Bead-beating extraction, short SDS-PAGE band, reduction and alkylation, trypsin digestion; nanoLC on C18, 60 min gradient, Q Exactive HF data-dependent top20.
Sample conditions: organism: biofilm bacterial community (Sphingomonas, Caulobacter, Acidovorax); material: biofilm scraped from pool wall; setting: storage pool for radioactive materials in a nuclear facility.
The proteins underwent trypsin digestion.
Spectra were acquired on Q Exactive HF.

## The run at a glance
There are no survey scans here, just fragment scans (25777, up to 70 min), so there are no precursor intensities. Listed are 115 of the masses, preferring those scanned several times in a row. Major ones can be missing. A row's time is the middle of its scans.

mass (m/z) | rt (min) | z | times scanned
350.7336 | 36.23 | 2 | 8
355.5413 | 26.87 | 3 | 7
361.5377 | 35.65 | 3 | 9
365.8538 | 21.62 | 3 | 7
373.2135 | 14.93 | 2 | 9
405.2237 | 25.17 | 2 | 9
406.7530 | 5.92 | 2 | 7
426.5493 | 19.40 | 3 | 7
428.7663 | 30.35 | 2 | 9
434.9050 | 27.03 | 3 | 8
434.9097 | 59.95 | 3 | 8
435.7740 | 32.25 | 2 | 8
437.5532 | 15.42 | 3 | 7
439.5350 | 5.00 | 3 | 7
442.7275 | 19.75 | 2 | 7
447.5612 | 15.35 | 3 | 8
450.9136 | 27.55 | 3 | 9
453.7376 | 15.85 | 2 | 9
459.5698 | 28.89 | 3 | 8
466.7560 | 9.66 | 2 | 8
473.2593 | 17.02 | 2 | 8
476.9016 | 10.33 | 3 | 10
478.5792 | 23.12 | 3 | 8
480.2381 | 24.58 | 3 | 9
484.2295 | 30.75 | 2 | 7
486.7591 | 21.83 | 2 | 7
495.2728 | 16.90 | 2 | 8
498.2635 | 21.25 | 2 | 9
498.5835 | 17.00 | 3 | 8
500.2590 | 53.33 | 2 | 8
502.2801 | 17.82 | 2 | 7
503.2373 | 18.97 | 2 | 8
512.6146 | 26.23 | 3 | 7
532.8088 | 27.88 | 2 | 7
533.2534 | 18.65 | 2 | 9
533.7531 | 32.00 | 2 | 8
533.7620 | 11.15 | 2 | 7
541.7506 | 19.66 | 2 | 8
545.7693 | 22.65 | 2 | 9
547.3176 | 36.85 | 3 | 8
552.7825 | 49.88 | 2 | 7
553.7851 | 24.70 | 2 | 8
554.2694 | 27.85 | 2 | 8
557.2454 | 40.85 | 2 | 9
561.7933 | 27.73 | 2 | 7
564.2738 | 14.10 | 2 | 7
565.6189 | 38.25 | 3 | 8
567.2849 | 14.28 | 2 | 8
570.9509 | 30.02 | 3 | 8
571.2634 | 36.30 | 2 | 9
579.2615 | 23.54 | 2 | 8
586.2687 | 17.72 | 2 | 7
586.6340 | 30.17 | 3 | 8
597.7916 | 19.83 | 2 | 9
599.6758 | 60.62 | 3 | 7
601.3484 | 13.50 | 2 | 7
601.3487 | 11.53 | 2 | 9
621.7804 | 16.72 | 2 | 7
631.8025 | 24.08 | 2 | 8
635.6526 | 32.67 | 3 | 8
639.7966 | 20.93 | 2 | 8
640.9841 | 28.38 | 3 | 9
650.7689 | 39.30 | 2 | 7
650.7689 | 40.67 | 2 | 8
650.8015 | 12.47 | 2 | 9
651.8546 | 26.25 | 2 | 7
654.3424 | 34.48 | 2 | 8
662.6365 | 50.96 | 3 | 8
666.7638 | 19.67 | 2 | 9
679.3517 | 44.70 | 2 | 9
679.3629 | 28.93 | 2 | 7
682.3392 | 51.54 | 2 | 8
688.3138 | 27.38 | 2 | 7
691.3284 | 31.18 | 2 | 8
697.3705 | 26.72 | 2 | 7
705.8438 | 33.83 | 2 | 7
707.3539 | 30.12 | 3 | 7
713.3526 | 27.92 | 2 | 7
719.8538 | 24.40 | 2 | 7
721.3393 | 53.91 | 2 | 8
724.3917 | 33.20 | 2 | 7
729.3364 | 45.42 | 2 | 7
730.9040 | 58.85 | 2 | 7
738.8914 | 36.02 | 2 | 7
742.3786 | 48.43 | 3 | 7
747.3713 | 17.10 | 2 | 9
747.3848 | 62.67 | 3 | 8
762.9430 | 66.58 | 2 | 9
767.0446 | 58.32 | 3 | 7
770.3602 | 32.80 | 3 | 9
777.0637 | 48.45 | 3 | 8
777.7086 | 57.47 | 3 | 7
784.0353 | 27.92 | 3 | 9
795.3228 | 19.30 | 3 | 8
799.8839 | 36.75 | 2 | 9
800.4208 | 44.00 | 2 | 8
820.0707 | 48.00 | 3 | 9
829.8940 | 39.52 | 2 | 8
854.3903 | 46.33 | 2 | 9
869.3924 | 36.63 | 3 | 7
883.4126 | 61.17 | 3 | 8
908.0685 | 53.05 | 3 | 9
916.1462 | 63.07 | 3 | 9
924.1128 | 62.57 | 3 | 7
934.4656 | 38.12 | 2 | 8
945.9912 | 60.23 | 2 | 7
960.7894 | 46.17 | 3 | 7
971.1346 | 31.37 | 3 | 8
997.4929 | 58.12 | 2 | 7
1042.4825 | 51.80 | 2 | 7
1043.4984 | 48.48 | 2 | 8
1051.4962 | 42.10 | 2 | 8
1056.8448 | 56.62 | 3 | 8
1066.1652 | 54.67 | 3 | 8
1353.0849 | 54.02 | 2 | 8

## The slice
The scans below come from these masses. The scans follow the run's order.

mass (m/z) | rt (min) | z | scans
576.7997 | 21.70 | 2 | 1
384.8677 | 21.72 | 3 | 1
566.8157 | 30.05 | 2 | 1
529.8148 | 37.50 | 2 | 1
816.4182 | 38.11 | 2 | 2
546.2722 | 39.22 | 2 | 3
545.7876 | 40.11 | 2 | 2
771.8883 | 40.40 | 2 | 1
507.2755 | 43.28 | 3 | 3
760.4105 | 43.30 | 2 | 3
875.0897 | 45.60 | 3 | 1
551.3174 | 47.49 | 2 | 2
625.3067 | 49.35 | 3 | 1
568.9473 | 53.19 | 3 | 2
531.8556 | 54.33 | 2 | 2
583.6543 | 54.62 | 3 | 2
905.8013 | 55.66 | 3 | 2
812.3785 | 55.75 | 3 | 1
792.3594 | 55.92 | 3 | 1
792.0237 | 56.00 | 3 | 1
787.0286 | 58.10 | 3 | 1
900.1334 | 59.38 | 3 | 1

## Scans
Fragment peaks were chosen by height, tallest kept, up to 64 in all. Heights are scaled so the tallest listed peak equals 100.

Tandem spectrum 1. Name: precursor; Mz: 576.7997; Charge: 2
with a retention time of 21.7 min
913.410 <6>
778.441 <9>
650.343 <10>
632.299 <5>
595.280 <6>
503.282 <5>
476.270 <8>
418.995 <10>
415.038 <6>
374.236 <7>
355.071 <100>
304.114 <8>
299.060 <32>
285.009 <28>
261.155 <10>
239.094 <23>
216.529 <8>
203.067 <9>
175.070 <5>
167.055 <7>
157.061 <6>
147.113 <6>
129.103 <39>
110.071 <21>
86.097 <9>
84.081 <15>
Peak identities: y1 +K at 147.113, y3 +GG at 261.155, y4 +I at 374.236, y5 +E at 503.282, y6 +F at 650.343, y7 +K at 778.441, b2 +SD at 203.067, b3 +T at 304.114, y1-18 at 129.103, b6-18 at 632.299, a2 at 175.070, immonium K-17 at 84.081, immonium L/I at 86.097
Candidate peptides:
1. SDTAKFEIGGK (99%)

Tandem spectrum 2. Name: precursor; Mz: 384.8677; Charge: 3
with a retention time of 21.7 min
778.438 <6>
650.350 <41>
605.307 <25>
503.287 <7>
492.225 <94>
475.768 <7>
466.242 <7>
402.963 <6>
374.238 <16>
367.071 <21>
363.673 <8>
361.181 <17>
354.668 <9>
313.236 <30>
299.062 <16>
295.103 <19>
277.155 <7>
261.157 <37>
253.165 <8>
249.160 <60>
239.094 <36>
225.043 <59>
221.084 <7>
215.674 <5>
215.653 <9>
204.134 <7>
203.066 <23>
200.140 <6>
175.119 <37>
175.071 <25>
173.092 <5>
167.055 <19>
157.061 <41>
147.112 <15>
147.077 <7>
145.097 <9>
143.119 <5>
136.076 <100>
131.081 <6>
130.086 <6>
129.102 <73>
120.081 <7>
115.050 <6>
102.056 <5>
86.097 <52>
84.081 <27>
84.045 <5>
Same neutral mass as scan 1, at another charge and at about the same time. Shared peaks include scan 1's b2, y1, y3, y4, y5, y6 and y7.
Peak identities: y1 +K at 147.112, y2 +G at 204.134, y3 +G at 261.157, y3^2+ at 131.081, y4 +I at 374.238, y5 +E at 503.287, y6 +F at 650.350, y7 +K at 778.438, y9^2+ +TA at 475.768, b2 +SD at 203.066, y1-18 at 129.102, y1-17 at 130.086, a2 at 175.071, immonium E-18 at 84.045, immonium K-17 at 84.081, immonium L/I at 86.097, immonium E at 102.056, immonium F at 120.081
Candidate peptides:
1. SDTAKFEIGGK (99%)

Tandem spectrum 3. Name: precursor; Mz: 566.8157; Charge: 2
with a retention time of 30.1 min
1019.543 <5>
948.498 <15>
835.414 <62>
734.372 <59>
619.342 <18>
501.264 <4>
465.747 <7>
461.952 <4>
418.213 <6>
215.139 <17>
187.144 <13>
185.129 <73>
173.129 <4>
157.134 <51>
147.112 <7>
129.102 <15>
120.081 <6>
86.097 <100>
Peak identities: no ion series assigned
Candidate peptides: unassigned

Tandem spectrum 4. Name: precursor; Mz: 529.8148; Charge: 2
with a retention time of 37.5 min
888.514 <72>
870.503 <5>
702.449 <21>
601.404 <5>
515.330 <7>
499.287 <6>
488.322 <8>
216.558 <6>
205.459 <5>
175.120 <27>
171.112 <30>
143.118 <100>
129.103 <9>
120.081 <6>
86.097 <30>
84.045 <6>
Peak identities: y1 +R at 175.120, y4 +TLV at 488.322, y5 +I at 601.404, y6 +T at 702.449, y8 +GE at 888.514, b2 +AV at 171.112, y8-18 at 870.503, a2 at 143.118, immonium E-18 at 84.045, immonium L/I at 86.097
Candidate peptides:
1. AVGETITLVR (95%)

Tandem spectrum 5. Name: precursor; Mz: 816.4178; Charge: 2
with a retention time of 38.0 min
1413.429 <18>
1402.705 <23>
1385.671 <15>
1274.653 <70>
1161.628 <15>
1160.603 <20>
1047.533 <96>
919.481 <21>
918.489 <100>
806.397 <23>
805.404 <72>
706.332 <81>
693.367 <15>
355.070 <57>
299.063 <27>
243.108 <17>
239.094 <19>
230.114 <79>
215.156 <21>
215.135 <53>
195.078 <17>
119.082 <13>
Peak identities: y6 at 706.332, y7 +V at 805.404, y8 +I at 918.489, y9 +E at 1047.533, y10 +L at 1160.603, y11 +N at 1274.653, y12 +Q at 1402.705, b2 +TQ at 230.114, y12-17 at 1385.671, internal QN at 243.108
Candidate peptides:
1. TQQNLEIVSTDVER (99%)

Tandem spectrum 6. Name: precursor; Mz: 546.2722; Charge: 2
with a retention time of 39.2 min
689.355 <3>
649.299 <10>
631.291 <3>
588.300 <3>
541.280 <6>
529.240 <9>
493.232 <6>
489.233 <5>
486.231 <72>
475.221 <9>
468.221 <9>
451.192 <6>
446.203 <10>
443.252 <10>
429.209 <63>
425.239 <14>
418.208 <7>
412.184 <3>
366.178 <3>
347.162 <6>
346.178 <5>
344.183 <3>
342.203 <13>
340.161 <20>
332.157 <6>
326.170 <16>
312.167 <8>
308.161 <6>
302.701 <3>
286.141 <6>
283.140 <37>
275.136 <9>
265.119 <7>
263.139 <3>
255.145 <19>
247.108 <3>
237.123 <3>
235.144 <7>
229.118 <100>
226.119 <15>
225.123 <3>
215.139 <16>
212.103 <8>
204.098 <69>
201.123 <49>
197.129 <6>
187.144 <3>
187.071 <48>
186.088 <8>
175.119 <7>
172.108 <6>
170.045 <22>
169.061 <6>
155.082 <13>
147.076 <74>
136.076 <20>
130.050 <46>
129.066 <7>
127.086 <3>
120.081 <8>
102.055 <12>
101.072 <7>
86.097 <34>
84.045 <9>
Peak identities: y1 +Q at 147.076, y2 +G at 204.098, y3 +A at 275.136, y4 +G at 332.157, y5 +P at 429.209, y6 +G at 486.231, y7 +Y at 649.299, b2 +VE at 229.118, b3 +I at 342.203, b4 +T at 443.252, y1-18 at 129.066, y1-17 at 130.050, y2-18 at 186.088, y2-17 at 187.071, y5-17 at 412.184, b4-18 at 425.239, b5-18 at 588.300, a2 at 201.123, internal GP-28 at 127.086, internal GP at 155.082, internal IT-28 at 187.144, internal IT-18 at 197.129, internal GPG at 212.103, internal IT at 215.139, internal PGA at 226.119, internal TY-28 at 237.123, internal TY-18 at 247.108, internal TY at 265.119, internal GPGA at 283.140, internal EIT-18 at 326.170, internal EIT at 344.183, immonium E-18 at 84.045, immonium L/I at 86.097, immonium Q at 101.072, immonium E at 102.055, immonium Y at 136.076
Candidate peptides:
1. VEITYGPGAGQ (99%)

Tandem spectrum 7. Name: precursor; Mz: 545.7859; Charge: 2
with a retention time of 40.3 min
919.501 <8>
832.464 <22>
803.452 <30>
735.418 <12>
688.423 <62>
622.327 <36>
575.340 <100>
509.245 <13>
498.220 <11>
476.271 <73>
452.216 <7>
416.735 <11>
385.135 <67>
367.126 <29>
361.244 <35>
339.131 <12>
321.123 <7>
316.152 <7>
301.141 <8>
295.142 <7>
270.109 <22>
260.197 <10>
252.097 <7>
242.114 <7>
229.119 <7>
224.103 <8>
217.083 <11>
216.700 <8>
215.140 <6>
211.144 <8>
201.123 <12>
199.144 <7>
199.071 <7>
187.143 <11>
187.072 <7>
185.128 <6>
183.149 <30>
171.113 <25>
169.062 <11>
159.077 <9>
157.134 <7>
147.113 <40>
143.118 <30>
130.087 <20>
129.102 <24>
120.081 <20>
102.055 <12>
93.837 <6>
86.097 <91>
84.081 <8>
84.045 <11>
Peak identities: y1 +K at 147.113, y2 +L at 260.197, y3 +T at 361.244, y4 +D at 476.271, y5 +V at 575.340, y6 +L at 688.423, y7 +D at 803.452, b2 +EG at 187.072, y1-18 at 129.102, y1-17 at 130.087, b2-18 at 169.062, b3-18 at 270.109, b4-18 at 385.135, b5-18 at 498.220, a1 at 102.055, a2 at 159.077, internal TL-28 at 187.143, internal TD-18 at 199.071, internal DL-28 at 201.123, internal TL at 215.140, internal TD at 217.083, internal DL at 229.119, internal VDT at 316.152, immonium E-18 at 84.045, immonium K-17 at 84.081, immonium L/I at 86.097
Candidate peptides:
1. EGTDLVDTLK (99%)

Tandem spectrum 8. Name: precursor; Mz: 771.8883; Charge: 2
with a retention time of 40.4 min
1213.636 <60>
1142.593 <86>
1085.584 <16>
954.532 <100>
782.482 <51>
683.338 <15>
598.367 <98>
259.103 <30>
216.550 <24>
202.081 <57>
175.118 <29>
Peak identities: y1 +R at 175.118, y6 at 598.367, y8 +AL at 782.482, y10 +GD at 954.532, y11 +M at 1085.584, y12 +G at 1142.593, y13 +A at 1213.636, b2 +NS at 202.081, b3 +G at 259.103
Candidate peptides:
1. NSGAAGMGDALPAGVVR (99%)

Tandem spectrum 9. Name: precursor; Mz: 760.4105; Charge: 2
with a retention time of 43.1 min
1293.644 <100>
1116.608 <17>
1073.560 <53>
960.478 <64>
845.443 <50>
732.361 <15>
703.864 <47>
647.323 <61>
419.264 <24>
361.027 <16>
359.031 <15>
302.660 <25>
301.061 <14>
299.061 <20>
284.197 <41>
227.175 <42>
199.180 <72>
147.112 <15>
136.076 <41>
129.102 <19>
Peak identities: y1 +K at 147.112, y7 at 732.361, y8 +I at 845.443, y9 +D at 960.478, y10 +L at 1073.560, y12 +GY at 1293.644, y12^2+ at 647.323, y13^2+ +L at 703.864, b2 +IL at 227.175, b3 +G at 284.197, b10 at 1116.608, y1-18 at 129.102, a2 at 199.180, immonium Y at 136.076
Candidate peptides:
1. ILGYLDIGRDEGAK (99%)

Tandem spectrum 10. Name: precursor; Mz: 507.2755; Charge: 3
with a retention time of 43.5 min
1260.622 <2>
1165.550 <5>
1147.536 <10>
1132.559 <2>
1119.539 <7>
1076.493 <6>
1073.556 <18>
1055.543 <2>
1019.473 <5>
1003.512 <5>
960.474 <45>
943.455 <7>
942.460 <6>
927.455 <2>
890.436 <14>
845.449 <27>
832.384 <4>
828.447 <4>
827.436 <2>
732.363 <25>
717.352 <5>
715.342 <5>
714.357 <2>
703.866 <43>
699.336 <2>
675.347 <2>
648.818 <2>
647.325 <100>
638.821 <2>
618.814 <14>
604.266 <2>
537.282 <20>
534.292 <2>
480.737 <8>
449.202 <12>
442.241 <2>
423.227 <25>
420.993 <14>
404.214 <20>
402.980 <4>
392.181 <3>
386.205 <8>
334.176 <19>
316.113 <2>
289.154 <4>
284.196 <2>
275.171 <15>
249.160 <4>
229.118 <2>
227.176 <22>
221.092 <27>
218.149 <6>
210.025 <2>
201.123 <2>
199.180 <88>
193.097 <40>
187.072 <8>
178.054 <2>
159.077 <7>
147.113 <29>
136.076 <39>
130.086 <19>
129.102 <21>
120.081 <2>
Same neutral mass as scan 9, in a different charge state and at about the same time. Shared peaks include that scan's b3, y1, y7, y8, y9, y10, y12^2+ and y13^2+.
Peak identities: y1 +K at 147.113, y2 +A at 218.149, y3 +G at 275.171, y4 +E at 404.214, y6 +RD at 675.347, y7 +G at 732.363, y8 +I at 845.449, y8^2+ at 423.227, y9 +D at 960.474, y9^2+ at 480.737, y10 +L at 1073.556, y10^2+ at 537.282, y11^2+ +Y at 618.814, y12^2+ +G at 647.325, y13^2+ +L at 703.866, b2 +IL at 227.176, b3 +G at 284.196, y1-18 at 129.102, y1-17 at 130.086, y2-17 at 201.123, y4-18 at 386.205, y7-18 at 714.357, y7-17 at 715.342, y8-18 at 827.436, y9-18 at 942.460, y9-17 at 943.455, y10-18 at 1055.543, a2 at 199.180, internal EG-28 at 159.077, internal EG at 187.072, internal GY-28 at 193.097, internal GY at 221.092, internal LD at 229.118, internal LGY at 334.176, internal YLD at 392.181, internal DIGR at 442.241, internal GYLD at 449.202, immonium Y at 136.076
Candidate peptides:
1. ILGYLDIGRDEGAK (99%)

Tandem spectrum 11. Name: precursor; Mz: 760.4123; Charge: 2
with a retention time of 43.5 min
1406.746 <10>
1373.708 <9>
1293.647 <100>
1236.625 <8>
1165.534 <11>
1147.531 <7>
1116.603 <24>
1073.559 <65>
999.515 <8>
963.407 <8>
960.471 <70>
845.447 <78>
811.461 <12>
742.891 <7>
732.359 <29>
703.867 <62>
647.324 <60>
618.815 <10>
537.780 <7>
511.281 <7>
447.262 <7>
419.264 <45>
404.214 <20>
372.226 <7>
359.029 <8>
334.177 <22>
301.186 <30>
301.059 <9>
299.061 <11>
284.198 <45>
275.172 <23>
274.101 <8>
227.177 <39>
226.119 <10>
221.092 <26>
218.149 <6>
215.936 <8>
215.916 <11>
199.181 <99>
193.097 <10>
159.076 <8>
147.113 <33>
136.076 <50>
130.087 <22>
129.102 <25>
Same precursor as scan 9 and at about the same time. The peaks in common include scan 9's y1, y7, y8, y9, y10, y12, y12^2+ and y13^2+.
Peak identities: y1 +K at 147.113, y2 +A at 218.149, y3 +G at 275.172, y4 +E at 404.214, y7 +GRD at 732.359, y8 +I at 845.447, y9 +D at 960.471, y10 +L at 1073.559, y11 +Y at 1236.625, y11^2+ at 618.815, y12 +G at 1293.647, y12^2+ at 647.324, y13 +L at 1406.746, y13^2+ at 703.867, b2 +IL at 227.177, b3 +G at 284.198, b4 +Y at 447.262, b10 at 1116.603, b13 +EGA at 1373.708, y1-18 at 129.102, y1-17 at 130.087, a2 at 199.181, a4 at 419.264, internal GY-28 at 193.097, internal GY at 221.092, internal LGY at 334.177, immonium Y at 136.076
Candidate peptides:
1. ILGYLDIGRDEGAK (99%)

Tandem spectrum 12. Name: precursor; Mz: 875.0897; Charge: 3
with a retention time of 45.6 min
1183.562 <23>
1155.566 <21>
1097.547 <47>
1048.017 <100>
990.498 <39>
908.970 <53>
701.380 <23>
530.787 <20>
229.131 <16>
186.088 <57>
Peak identities: y9^2+ at 530.787, y12^2+ +IID at 701.380, y16^2+ at 908.970, y17^2+ +Y at 990.498, y18^2+ +D at 1048.017, y19^2+ +V at 1097.547, y21^2+ +GD at 1183.562, b3 +AGG at 186.088
Candidate peptides:
1. AGGAGDVDYSNVDIIDRPNNGLAYR with an M+1 precursor (90%)

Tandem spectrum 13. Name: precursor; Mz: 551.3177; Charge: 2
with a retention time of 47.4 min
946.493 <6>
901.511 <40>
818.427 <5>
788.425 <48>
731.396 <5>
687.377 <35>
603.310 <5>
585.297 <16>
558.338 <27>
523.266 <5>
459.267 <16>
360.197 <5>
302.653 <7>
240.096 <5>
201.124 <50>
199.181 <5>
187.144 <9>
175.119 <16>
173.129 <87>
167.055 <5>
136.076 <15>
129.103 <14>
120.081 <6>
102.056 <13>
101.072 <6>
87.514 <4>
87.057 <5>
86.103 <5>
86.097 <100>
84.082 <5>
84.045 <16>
Peak identities: y1 +R at 175.119, y3 +NA at 360.197, y4 +V at 459.267, y5 +V at 558.338, y6 +E at 687.377, y7 +T at 788.425, y8 +L at 901.511, b2 +SI at 201.124, a2 at 173.129, immonium E-18 at 84.045, immonium L/I at 86.097, immonium N at 87.057, immonium E at 102.056
Candidate peptides:
1. SILTEVVNAR (99%)

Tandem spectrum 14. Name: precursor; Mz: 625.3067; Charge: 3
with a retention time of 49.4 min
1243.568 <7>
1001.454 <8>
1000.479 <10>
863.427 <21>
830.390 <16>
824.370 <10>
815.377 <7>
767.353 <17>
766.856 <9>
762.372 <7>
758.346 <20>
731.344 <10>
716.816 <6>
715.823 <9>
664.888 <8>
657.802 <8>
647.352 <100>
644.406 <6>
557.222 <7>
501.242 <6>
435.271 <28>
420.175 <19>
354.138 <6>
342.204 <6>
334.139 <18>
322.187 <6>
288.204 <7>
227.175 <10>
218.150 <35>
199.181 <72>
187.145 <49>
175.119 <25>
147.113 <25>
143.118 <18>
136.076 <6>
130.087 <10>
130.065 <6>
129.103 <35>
Peak identities: y1 +R at 175.119, y2 +F at 322.187, y3 +I at 435.271, y5 +PD at 647.352, y6 +D at 762.372, y7 +T at 863.427, y8 +H at 1000.479, y10 +NE at 1243.568, y11^2+ +A at 657.802, y12^2+ +F at 731.344, y13^2+ +A at 766.856, y14^2+ +D at 824.370, b2 +II at 227.175, b3 +D at 342.204, y13-17^2+ at 758.346, y14-18^2+ at 815.377, a2 at 199.181, internal DAF at 334.139, internal HTD at 354.138, y13^2+ iso1 at 767.353
Candidate peptides:
1. IIDAFANEHTDPDIFR (99%)

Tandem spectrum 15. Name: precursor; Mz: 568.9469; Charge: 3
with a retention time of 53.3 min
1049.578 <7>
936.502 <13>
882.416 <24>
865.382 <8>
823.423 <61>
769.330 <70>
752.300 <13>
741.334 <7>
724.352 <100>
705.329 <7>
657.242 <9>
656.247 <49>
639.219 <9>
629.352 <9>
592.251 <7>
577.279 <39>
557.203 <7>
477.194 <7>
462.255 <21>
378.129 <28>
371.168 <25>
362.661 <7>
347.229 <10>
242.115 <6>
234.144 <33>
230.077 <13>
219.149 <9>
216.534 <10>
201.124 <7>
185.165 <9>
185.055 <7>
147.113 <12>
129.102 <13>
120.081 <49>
Peak identities: y1 +K at 147.113, y2 +S at 234.144, y3 +L at 347.229, y4 +D at 462.255, y5 +D at 577.279, y6 +F at 724.352, y7 +V at 823.423, y8 +I at 936.502, y9 +L at 1049.578, y11^2+ +HA at 629.352, b2 +DN at 230.077, b6 at 656.247, b7 +L at 769.330, b8 +I at 882.416, y1-18 at 129.102, b6-64 at 592.251, b6-17 at 639.219, b7-64 at 705.329, b7-17 at 752.300, b8-17 at 865.382, a7 at 741.334, internal LS at 201.124, internal FDD at 378.129, internal VFDD at 477.194, immonium F at 120.081
Candidate peptides:
1. DNAM(ox)HALIVFDDLSK (99%)

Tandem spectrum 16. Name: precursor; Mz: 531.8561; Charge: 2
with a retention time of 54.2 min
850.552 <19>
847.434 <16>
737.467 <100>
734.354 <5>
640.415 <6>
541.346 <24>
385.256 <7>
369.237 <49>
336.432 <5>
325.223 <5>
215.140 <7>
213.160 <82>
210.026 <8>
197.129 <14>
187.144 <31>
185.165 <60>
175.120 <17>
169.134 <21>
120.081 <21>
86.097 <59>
Peak identities: y1 +R at 175.120, y3 +PI at 385.256, y5 +GV at 541.346, y6 +V at 640.415, y7 +P at 737.467, y7^2+ at 369.237, y8 +L at 850.552, b2 +IV at 213.160, a2 at 185.165, internal PV-28 at 169.134, internal PV at 197.129, immonium L/I at 86.097
Candidate peptides:
1. IVLPVGVPIR (99%)

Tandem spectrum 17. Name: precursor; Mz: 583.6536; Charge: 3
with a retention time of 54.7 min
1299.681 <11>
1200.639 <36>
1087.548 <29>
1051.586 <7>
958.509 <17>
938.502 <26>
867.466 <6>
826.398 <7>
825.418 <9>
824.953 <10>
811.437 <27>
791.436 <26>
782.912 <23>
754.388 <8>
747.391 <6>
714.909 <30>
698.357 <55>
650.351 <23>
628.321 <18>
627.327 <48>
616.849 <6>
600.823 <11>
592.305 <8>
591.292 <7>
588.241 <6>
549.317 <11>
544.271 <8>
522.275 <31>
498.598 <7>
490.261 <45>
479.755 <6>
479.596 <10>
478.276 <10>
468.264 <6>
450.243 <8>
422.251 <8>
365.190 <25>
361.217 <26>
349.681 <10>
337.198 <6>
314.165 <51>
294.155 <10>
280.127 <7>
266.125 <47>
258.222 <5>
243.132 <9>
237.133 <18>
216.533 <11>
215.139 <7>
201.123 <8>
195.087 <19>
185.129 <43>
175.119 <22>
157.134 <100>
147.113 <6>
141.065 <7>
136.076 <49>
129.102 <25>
Peak identities: y1 +R at 175.119, y3 +VS at 361.217, y4 +E at 490.261, y5 +H at 627.327, y5^2+ at 314.165, y6 +A at 698.357, y6^2+ at 349.681, y7 +L at 811.437, y8 +F at 958.509, y8^2+ at 479.755, y9 +E at 1087.548, y9^2+ at 544.271, y10 +I at 1200.639, y10^2+ at 600.823, y11 +V at 1299.681, y11^2+ at 650.351, y13^2+ +GH at 747.391, y13^3+ at 498.598, y14^2+ +A at 782.912, y14^3+ at 522.275, b2 +AI at 185.129, b5 +AGH at 450.243, b6 +V at 549.317, b8 +IE at 791.436, b9 +F at 938.502, b10 +L at 1051.586, y10-17^2+ at 592.305, a2 at 157.134, a5 at 422.251, internal GH at 195.087, internal IE-28 at 215.139, internal HV at 237.133, internal IE at 243.132, internal AGH at 266.125, internal GHV at 294.155, internal AGHV at 365.190
Candidate peptides:
1. AIAGHVIEFLAHEVSR (99%)

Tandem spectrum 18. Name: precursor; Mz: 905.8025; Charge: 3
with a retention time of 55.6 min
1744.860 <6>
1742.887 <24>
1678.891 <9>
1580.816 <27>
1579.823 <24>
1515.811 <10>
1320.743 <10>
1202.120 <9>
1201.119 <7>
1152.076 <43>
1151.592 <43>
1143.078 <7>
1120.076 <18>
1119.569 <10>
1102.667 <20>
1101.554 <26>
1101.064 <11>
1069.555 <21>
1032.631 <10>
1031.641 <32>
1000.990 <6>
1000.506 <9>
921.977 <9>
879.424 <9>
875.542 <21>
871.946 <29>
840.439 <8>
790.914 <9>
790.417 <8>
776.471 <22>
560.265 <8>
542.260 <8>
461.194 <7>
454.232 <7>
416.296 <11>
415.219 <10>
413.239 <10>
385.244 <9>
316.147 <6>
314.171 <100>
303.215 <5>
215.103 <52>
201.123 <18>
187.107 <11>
Peak identities: y2 +KR at 303.215, y3 +L at 416.296, y6 +NFV at 776.471, y7 +V at 875.542, y9 +GV at 1031.641, y10 +A at 1102.667, y12 +AM(ox) at 1320.743, y15 +GSD at 1579.823, y15^2+ at 790.417, y16 +Y at 1742.887, y16^2+ at 871.946, y19^2+ +SAV at 1000.506, y22^2+ +GGS at 1101.064, y23^2+ +T at 1151.592, y24^2+ +V at 1201.119, b2 +VD at 215.103, b3 +V at 314.171, b4 +V at 413.239, y16-64 at 1678.891, y23-17^2+ at 1143.078, a2 at 187.107, a4 at 385.244, internal VT at 201.123, internal DVVT at 415.219, y15^2+ iso1 at 790.914, y15 iso1 at 1580.816
Candidate peptides:
1. VDVVTGGSSAVYGSDAM(ox)AGVVNFVLKR with an M+1 precursor (99%)

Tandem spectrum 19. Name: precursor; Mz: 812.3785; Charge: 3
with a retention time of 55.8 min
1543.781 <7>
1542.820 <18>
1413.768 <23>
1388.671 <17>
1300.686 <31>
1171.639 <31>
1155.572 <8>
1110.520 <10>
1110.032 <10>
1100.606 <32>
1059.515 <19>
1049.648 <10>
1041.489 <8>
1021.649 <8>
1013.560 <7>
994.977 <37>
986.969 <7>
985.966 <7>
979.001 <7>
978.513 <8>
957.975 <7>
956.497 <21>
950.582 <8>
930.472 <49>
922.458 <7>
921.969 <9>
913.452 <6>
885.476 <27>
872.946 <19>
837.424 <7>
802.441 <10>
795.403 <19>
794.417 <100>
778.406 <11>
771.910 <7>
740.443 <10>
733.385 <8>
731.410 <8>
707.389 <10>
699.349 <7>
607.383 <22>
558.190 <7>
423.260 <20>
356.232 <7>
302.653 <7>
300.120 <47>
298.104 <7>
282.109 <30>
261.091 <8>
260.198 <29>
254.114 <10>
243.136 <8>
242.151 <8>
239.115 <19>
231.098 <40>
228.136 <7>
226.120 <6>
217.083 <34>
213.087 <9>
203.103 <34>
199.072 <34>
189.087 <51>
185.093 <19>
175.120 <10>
Peak identities: y2 +IK at 260.198, y3 +Y at 423.260, y5 +LA at 607.383, y7 +YD at 885.476, y8 +K at 1013.560, y9 +S at 1100.606, y10 +A at 1171.639, y11 +E at 1300.686, y12 +L at 1413.768, y12^2+ at 707.389, y13 +E at 1542.820, y13^2+ at 771.910, y14^2+ +M at 837.424, y15^2+ +A at 872.946, y16^2+ +D at 930.472, y17^2+ +E at 994.977, y18^2+ +E at 1059.515, y19^2+ +T at 1110.032, b2 +DT at 217.083, y17-18^2+ at 985.966, b2-18 at 199.072, b3-18 at 300.120, a2 at 189.087, internal TT-18 at 185.093, internal TT at 203.103, internal TE-18 at 213.087, internal TE at 231.098, internal EL at 243.136, internal ME at 261.091
Candidate peptides:
1. DTTEEDAMELEASKYDLAYIK (99%)

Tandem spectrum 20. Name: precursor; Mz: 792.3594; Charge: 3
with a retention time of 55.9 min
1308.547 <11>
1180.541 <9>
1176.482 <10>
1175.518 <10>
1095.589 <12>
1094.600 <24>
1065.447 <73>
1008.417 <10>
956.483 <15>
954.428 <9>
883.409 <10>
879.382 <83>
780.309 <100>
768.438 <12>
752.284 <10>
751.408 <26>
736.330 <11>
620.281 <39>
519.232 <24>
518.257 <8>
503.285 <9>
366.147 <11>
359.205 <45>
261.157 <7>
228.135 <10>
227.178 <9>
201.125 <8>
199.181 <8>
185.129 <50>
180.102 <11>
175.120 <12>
Peak identities: y1 +R at 175.120, y3 +PS at 359.205, y4 +C(cam) at 519.232, y5 +T at 620.281, y6 +C(cam) at 780.309, y7 +V at 879.382, y8 +E at 1008.417, y9 +G at 1065.447, b2 +AI at 185.129, b5 +EGF at 518.257, b7 +AM(ox) at 736.330, b8 +F at 883.409, b9 +A at 954.428, y10-17 at 1176.482, internal LN at 228.135, internal FAM(ox) at 366.147
Candidate peptides:
1. AIEGFAM(ox)FALNQGEVC(cam)TC(cam)PSR with an M+1 precursor (95%)

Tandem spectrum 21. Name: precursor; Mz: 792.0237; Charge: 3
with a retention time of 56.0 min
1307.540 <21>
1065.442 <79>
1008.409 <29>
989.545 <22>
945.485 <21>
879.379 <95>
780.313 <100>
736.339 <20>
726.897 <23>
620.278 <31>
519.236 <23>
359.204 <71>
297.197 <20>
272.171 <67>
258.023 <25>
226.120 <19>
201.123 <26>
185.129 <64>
Peak identities: y3 +PSR at 359.204, y4 +C(cam) at 519.236, y5 +T at 620.278, y6 +C(cam) at 780.313, y7 +V at 879.379, y8 +E at 1008.409, y9 +G at 1065.442, y11 +NQ at 1307.540, b2 +AI at 185.129, b7 at 736.339
Candidate peptides:
1. AIEGFAM(ox)FALNQGEVC(cam)TC(cam)PSR (99%)

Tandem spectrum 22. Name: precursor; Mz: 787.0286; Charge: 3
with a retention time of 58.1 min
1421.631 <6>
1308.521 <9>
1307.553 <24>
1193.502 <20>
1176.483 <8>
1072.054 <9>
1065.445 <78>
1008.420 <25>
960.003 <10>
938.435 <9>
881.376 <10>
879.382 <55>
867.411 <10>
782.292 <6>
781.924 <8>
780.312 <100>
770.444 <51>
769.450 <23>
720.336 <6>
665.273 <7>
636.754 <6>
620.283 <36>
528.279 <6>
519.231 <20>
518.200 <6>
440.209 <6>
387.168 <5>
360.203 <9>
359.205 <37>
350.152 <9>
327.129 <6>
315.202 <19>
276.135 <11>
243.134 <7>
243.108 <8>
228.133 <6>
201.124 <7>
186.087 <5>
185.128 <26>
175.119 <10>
Peak identities: y1 +R at 175.119, y3 +PS at 359.205, y4 +C(cam) at 519.231, y5 +T at 620.283, y6 +C(cam) at 780.312, y7 +V at 879.382, y8 +E at 1008.420, y9 +G at 1065.445, y10 +Q at 1193.502, y11 +N at 1307.553, b2 +AI at 185.128, b7 at 720.336, b8 +F at 867.411, b9 +A at 938.435, y10-17 at 1176.483, internal QG at 186.087, internal LN at 228.133, internal NQ at 243.108, internal IE at 243.134, internal GFA at 276.135, internal FAM at 350.152
Candidate peptides:
1. AIEGFAMFALNQGEVC(cam)TC(cam)PSR with an M+1 precursor (99%)

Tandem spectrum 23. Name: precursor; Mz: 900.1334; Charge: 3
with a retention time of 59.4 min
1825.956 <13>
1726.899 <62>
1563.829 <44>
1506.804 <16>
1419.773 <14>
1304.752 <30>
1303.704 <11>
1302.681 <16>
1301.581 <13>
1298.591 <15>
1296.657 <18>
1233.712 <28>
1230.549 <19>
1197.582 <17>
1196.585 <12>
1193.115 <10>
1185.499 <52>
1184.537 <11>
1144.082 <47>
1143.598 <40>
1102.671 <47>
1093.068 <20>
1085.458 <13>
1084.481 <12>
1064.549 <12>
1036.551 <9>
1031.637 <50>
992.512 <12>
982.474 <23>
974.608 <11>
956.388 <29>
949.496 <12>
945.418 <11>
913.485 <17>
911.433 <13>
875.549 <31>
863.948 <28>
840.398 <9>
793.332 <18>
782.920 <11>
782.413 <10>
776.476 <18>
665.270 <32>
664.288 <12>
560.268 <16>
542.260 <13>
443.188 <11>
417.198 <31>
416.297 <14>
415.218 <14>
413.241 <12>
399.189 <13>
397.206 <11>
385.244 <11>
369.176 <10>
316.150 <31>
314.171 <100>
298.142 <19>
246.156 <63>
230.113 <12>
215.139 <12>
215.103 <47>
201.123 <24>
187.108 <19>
Peak identities: y3 +LKR at 416.297, y6 +NFV at 776.476, y7 +V at 875.549, y8 +V at 974.608, y9 +G at 1031.637, y10 +A at 1102.671, y11 +M at 1233.712, y12 +A at 1304.752, y13 +D at 1419.773, y14 +S at 1506.804, y15 +G at 1563.829, y15^2+ at 782.413, y16 +Y at 1726.899, y16^2+ at 863.948, y17 +V at 1825.956, y17^2+ at 913.485, y19^2+ +SA at 992.512, y21^2+ +GS at 1064.549, y22^2+ +G at 1093.068, y23^2+ +T at 1143.598, y24^2+ +V at 1193.115, b2 +VD at 215.103, b3 +V at 314.171, b4 +V at 413.241, a2 at 187.108, a4 at 385.244, internal VT at 201.123, internal DVVT at 415.218, y15^2+ iso1 at 782.920
Candidate peptides:
1. VDVVTGGSSAVYGSDAMAGVVNFVLKR (99%)

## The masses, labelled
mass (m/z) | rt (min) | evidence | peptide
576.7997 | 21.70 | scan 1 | SDTAKFEIGGK
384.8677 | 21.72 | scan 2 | SDTAKFEIGGK
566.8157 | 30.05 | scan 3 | unassigned
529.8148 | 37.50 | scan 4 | AVGETITLVR
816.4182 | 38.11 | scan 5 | TQQNLEIVSTDVER
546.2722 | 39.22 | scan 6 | VEITYGPGAGQ
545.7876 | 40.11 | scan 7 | EGTDLVDTLK
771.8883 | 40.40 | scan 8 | NSGAAGMGDALPAGVVR
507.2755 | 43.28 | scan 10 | ILGYLDIGRDEGAK
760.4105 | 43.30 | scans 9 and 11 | ILGYLDIGRDEGAK
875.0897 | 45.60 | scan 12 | AGGAGDVDYSNVDIIDRPNNGLAYR with an M+1 precursor
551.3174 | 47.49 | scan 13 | SILTEVVNAR
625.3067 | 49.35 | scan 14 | IIDAFANEHTDPDIFR
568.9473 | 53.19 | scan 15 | DNAM(ox)HALIVFDDLSK
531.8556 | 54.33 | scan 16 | IVLPVGVPIR
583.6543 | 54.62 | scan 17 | AIAGHVIEFLAHEVSR
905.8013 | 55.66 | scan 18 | VDVVTGGSSAVYGSDAM(ox)AGVVNFVLKR with an M+1 precursor
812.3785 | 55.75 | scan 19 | DTTEEDAMELEASKYDLAYIK
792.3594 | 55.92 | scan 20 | AIEGFAM(ox)FALNQGEVC(cam)TC(cam)PSR with an M+1 precursor
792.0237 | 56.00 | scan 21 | AIEGFAM(ox)FALNQGEVC(cam)TC(cam)PSR
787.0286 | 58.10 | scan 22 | AIEGFAMFALNQGEVC(cam)TC(cam)PSR with an M+1 precursor
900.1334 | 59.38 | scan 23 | VDVVTGGSSAVYGSDAMAGVVNFVLKR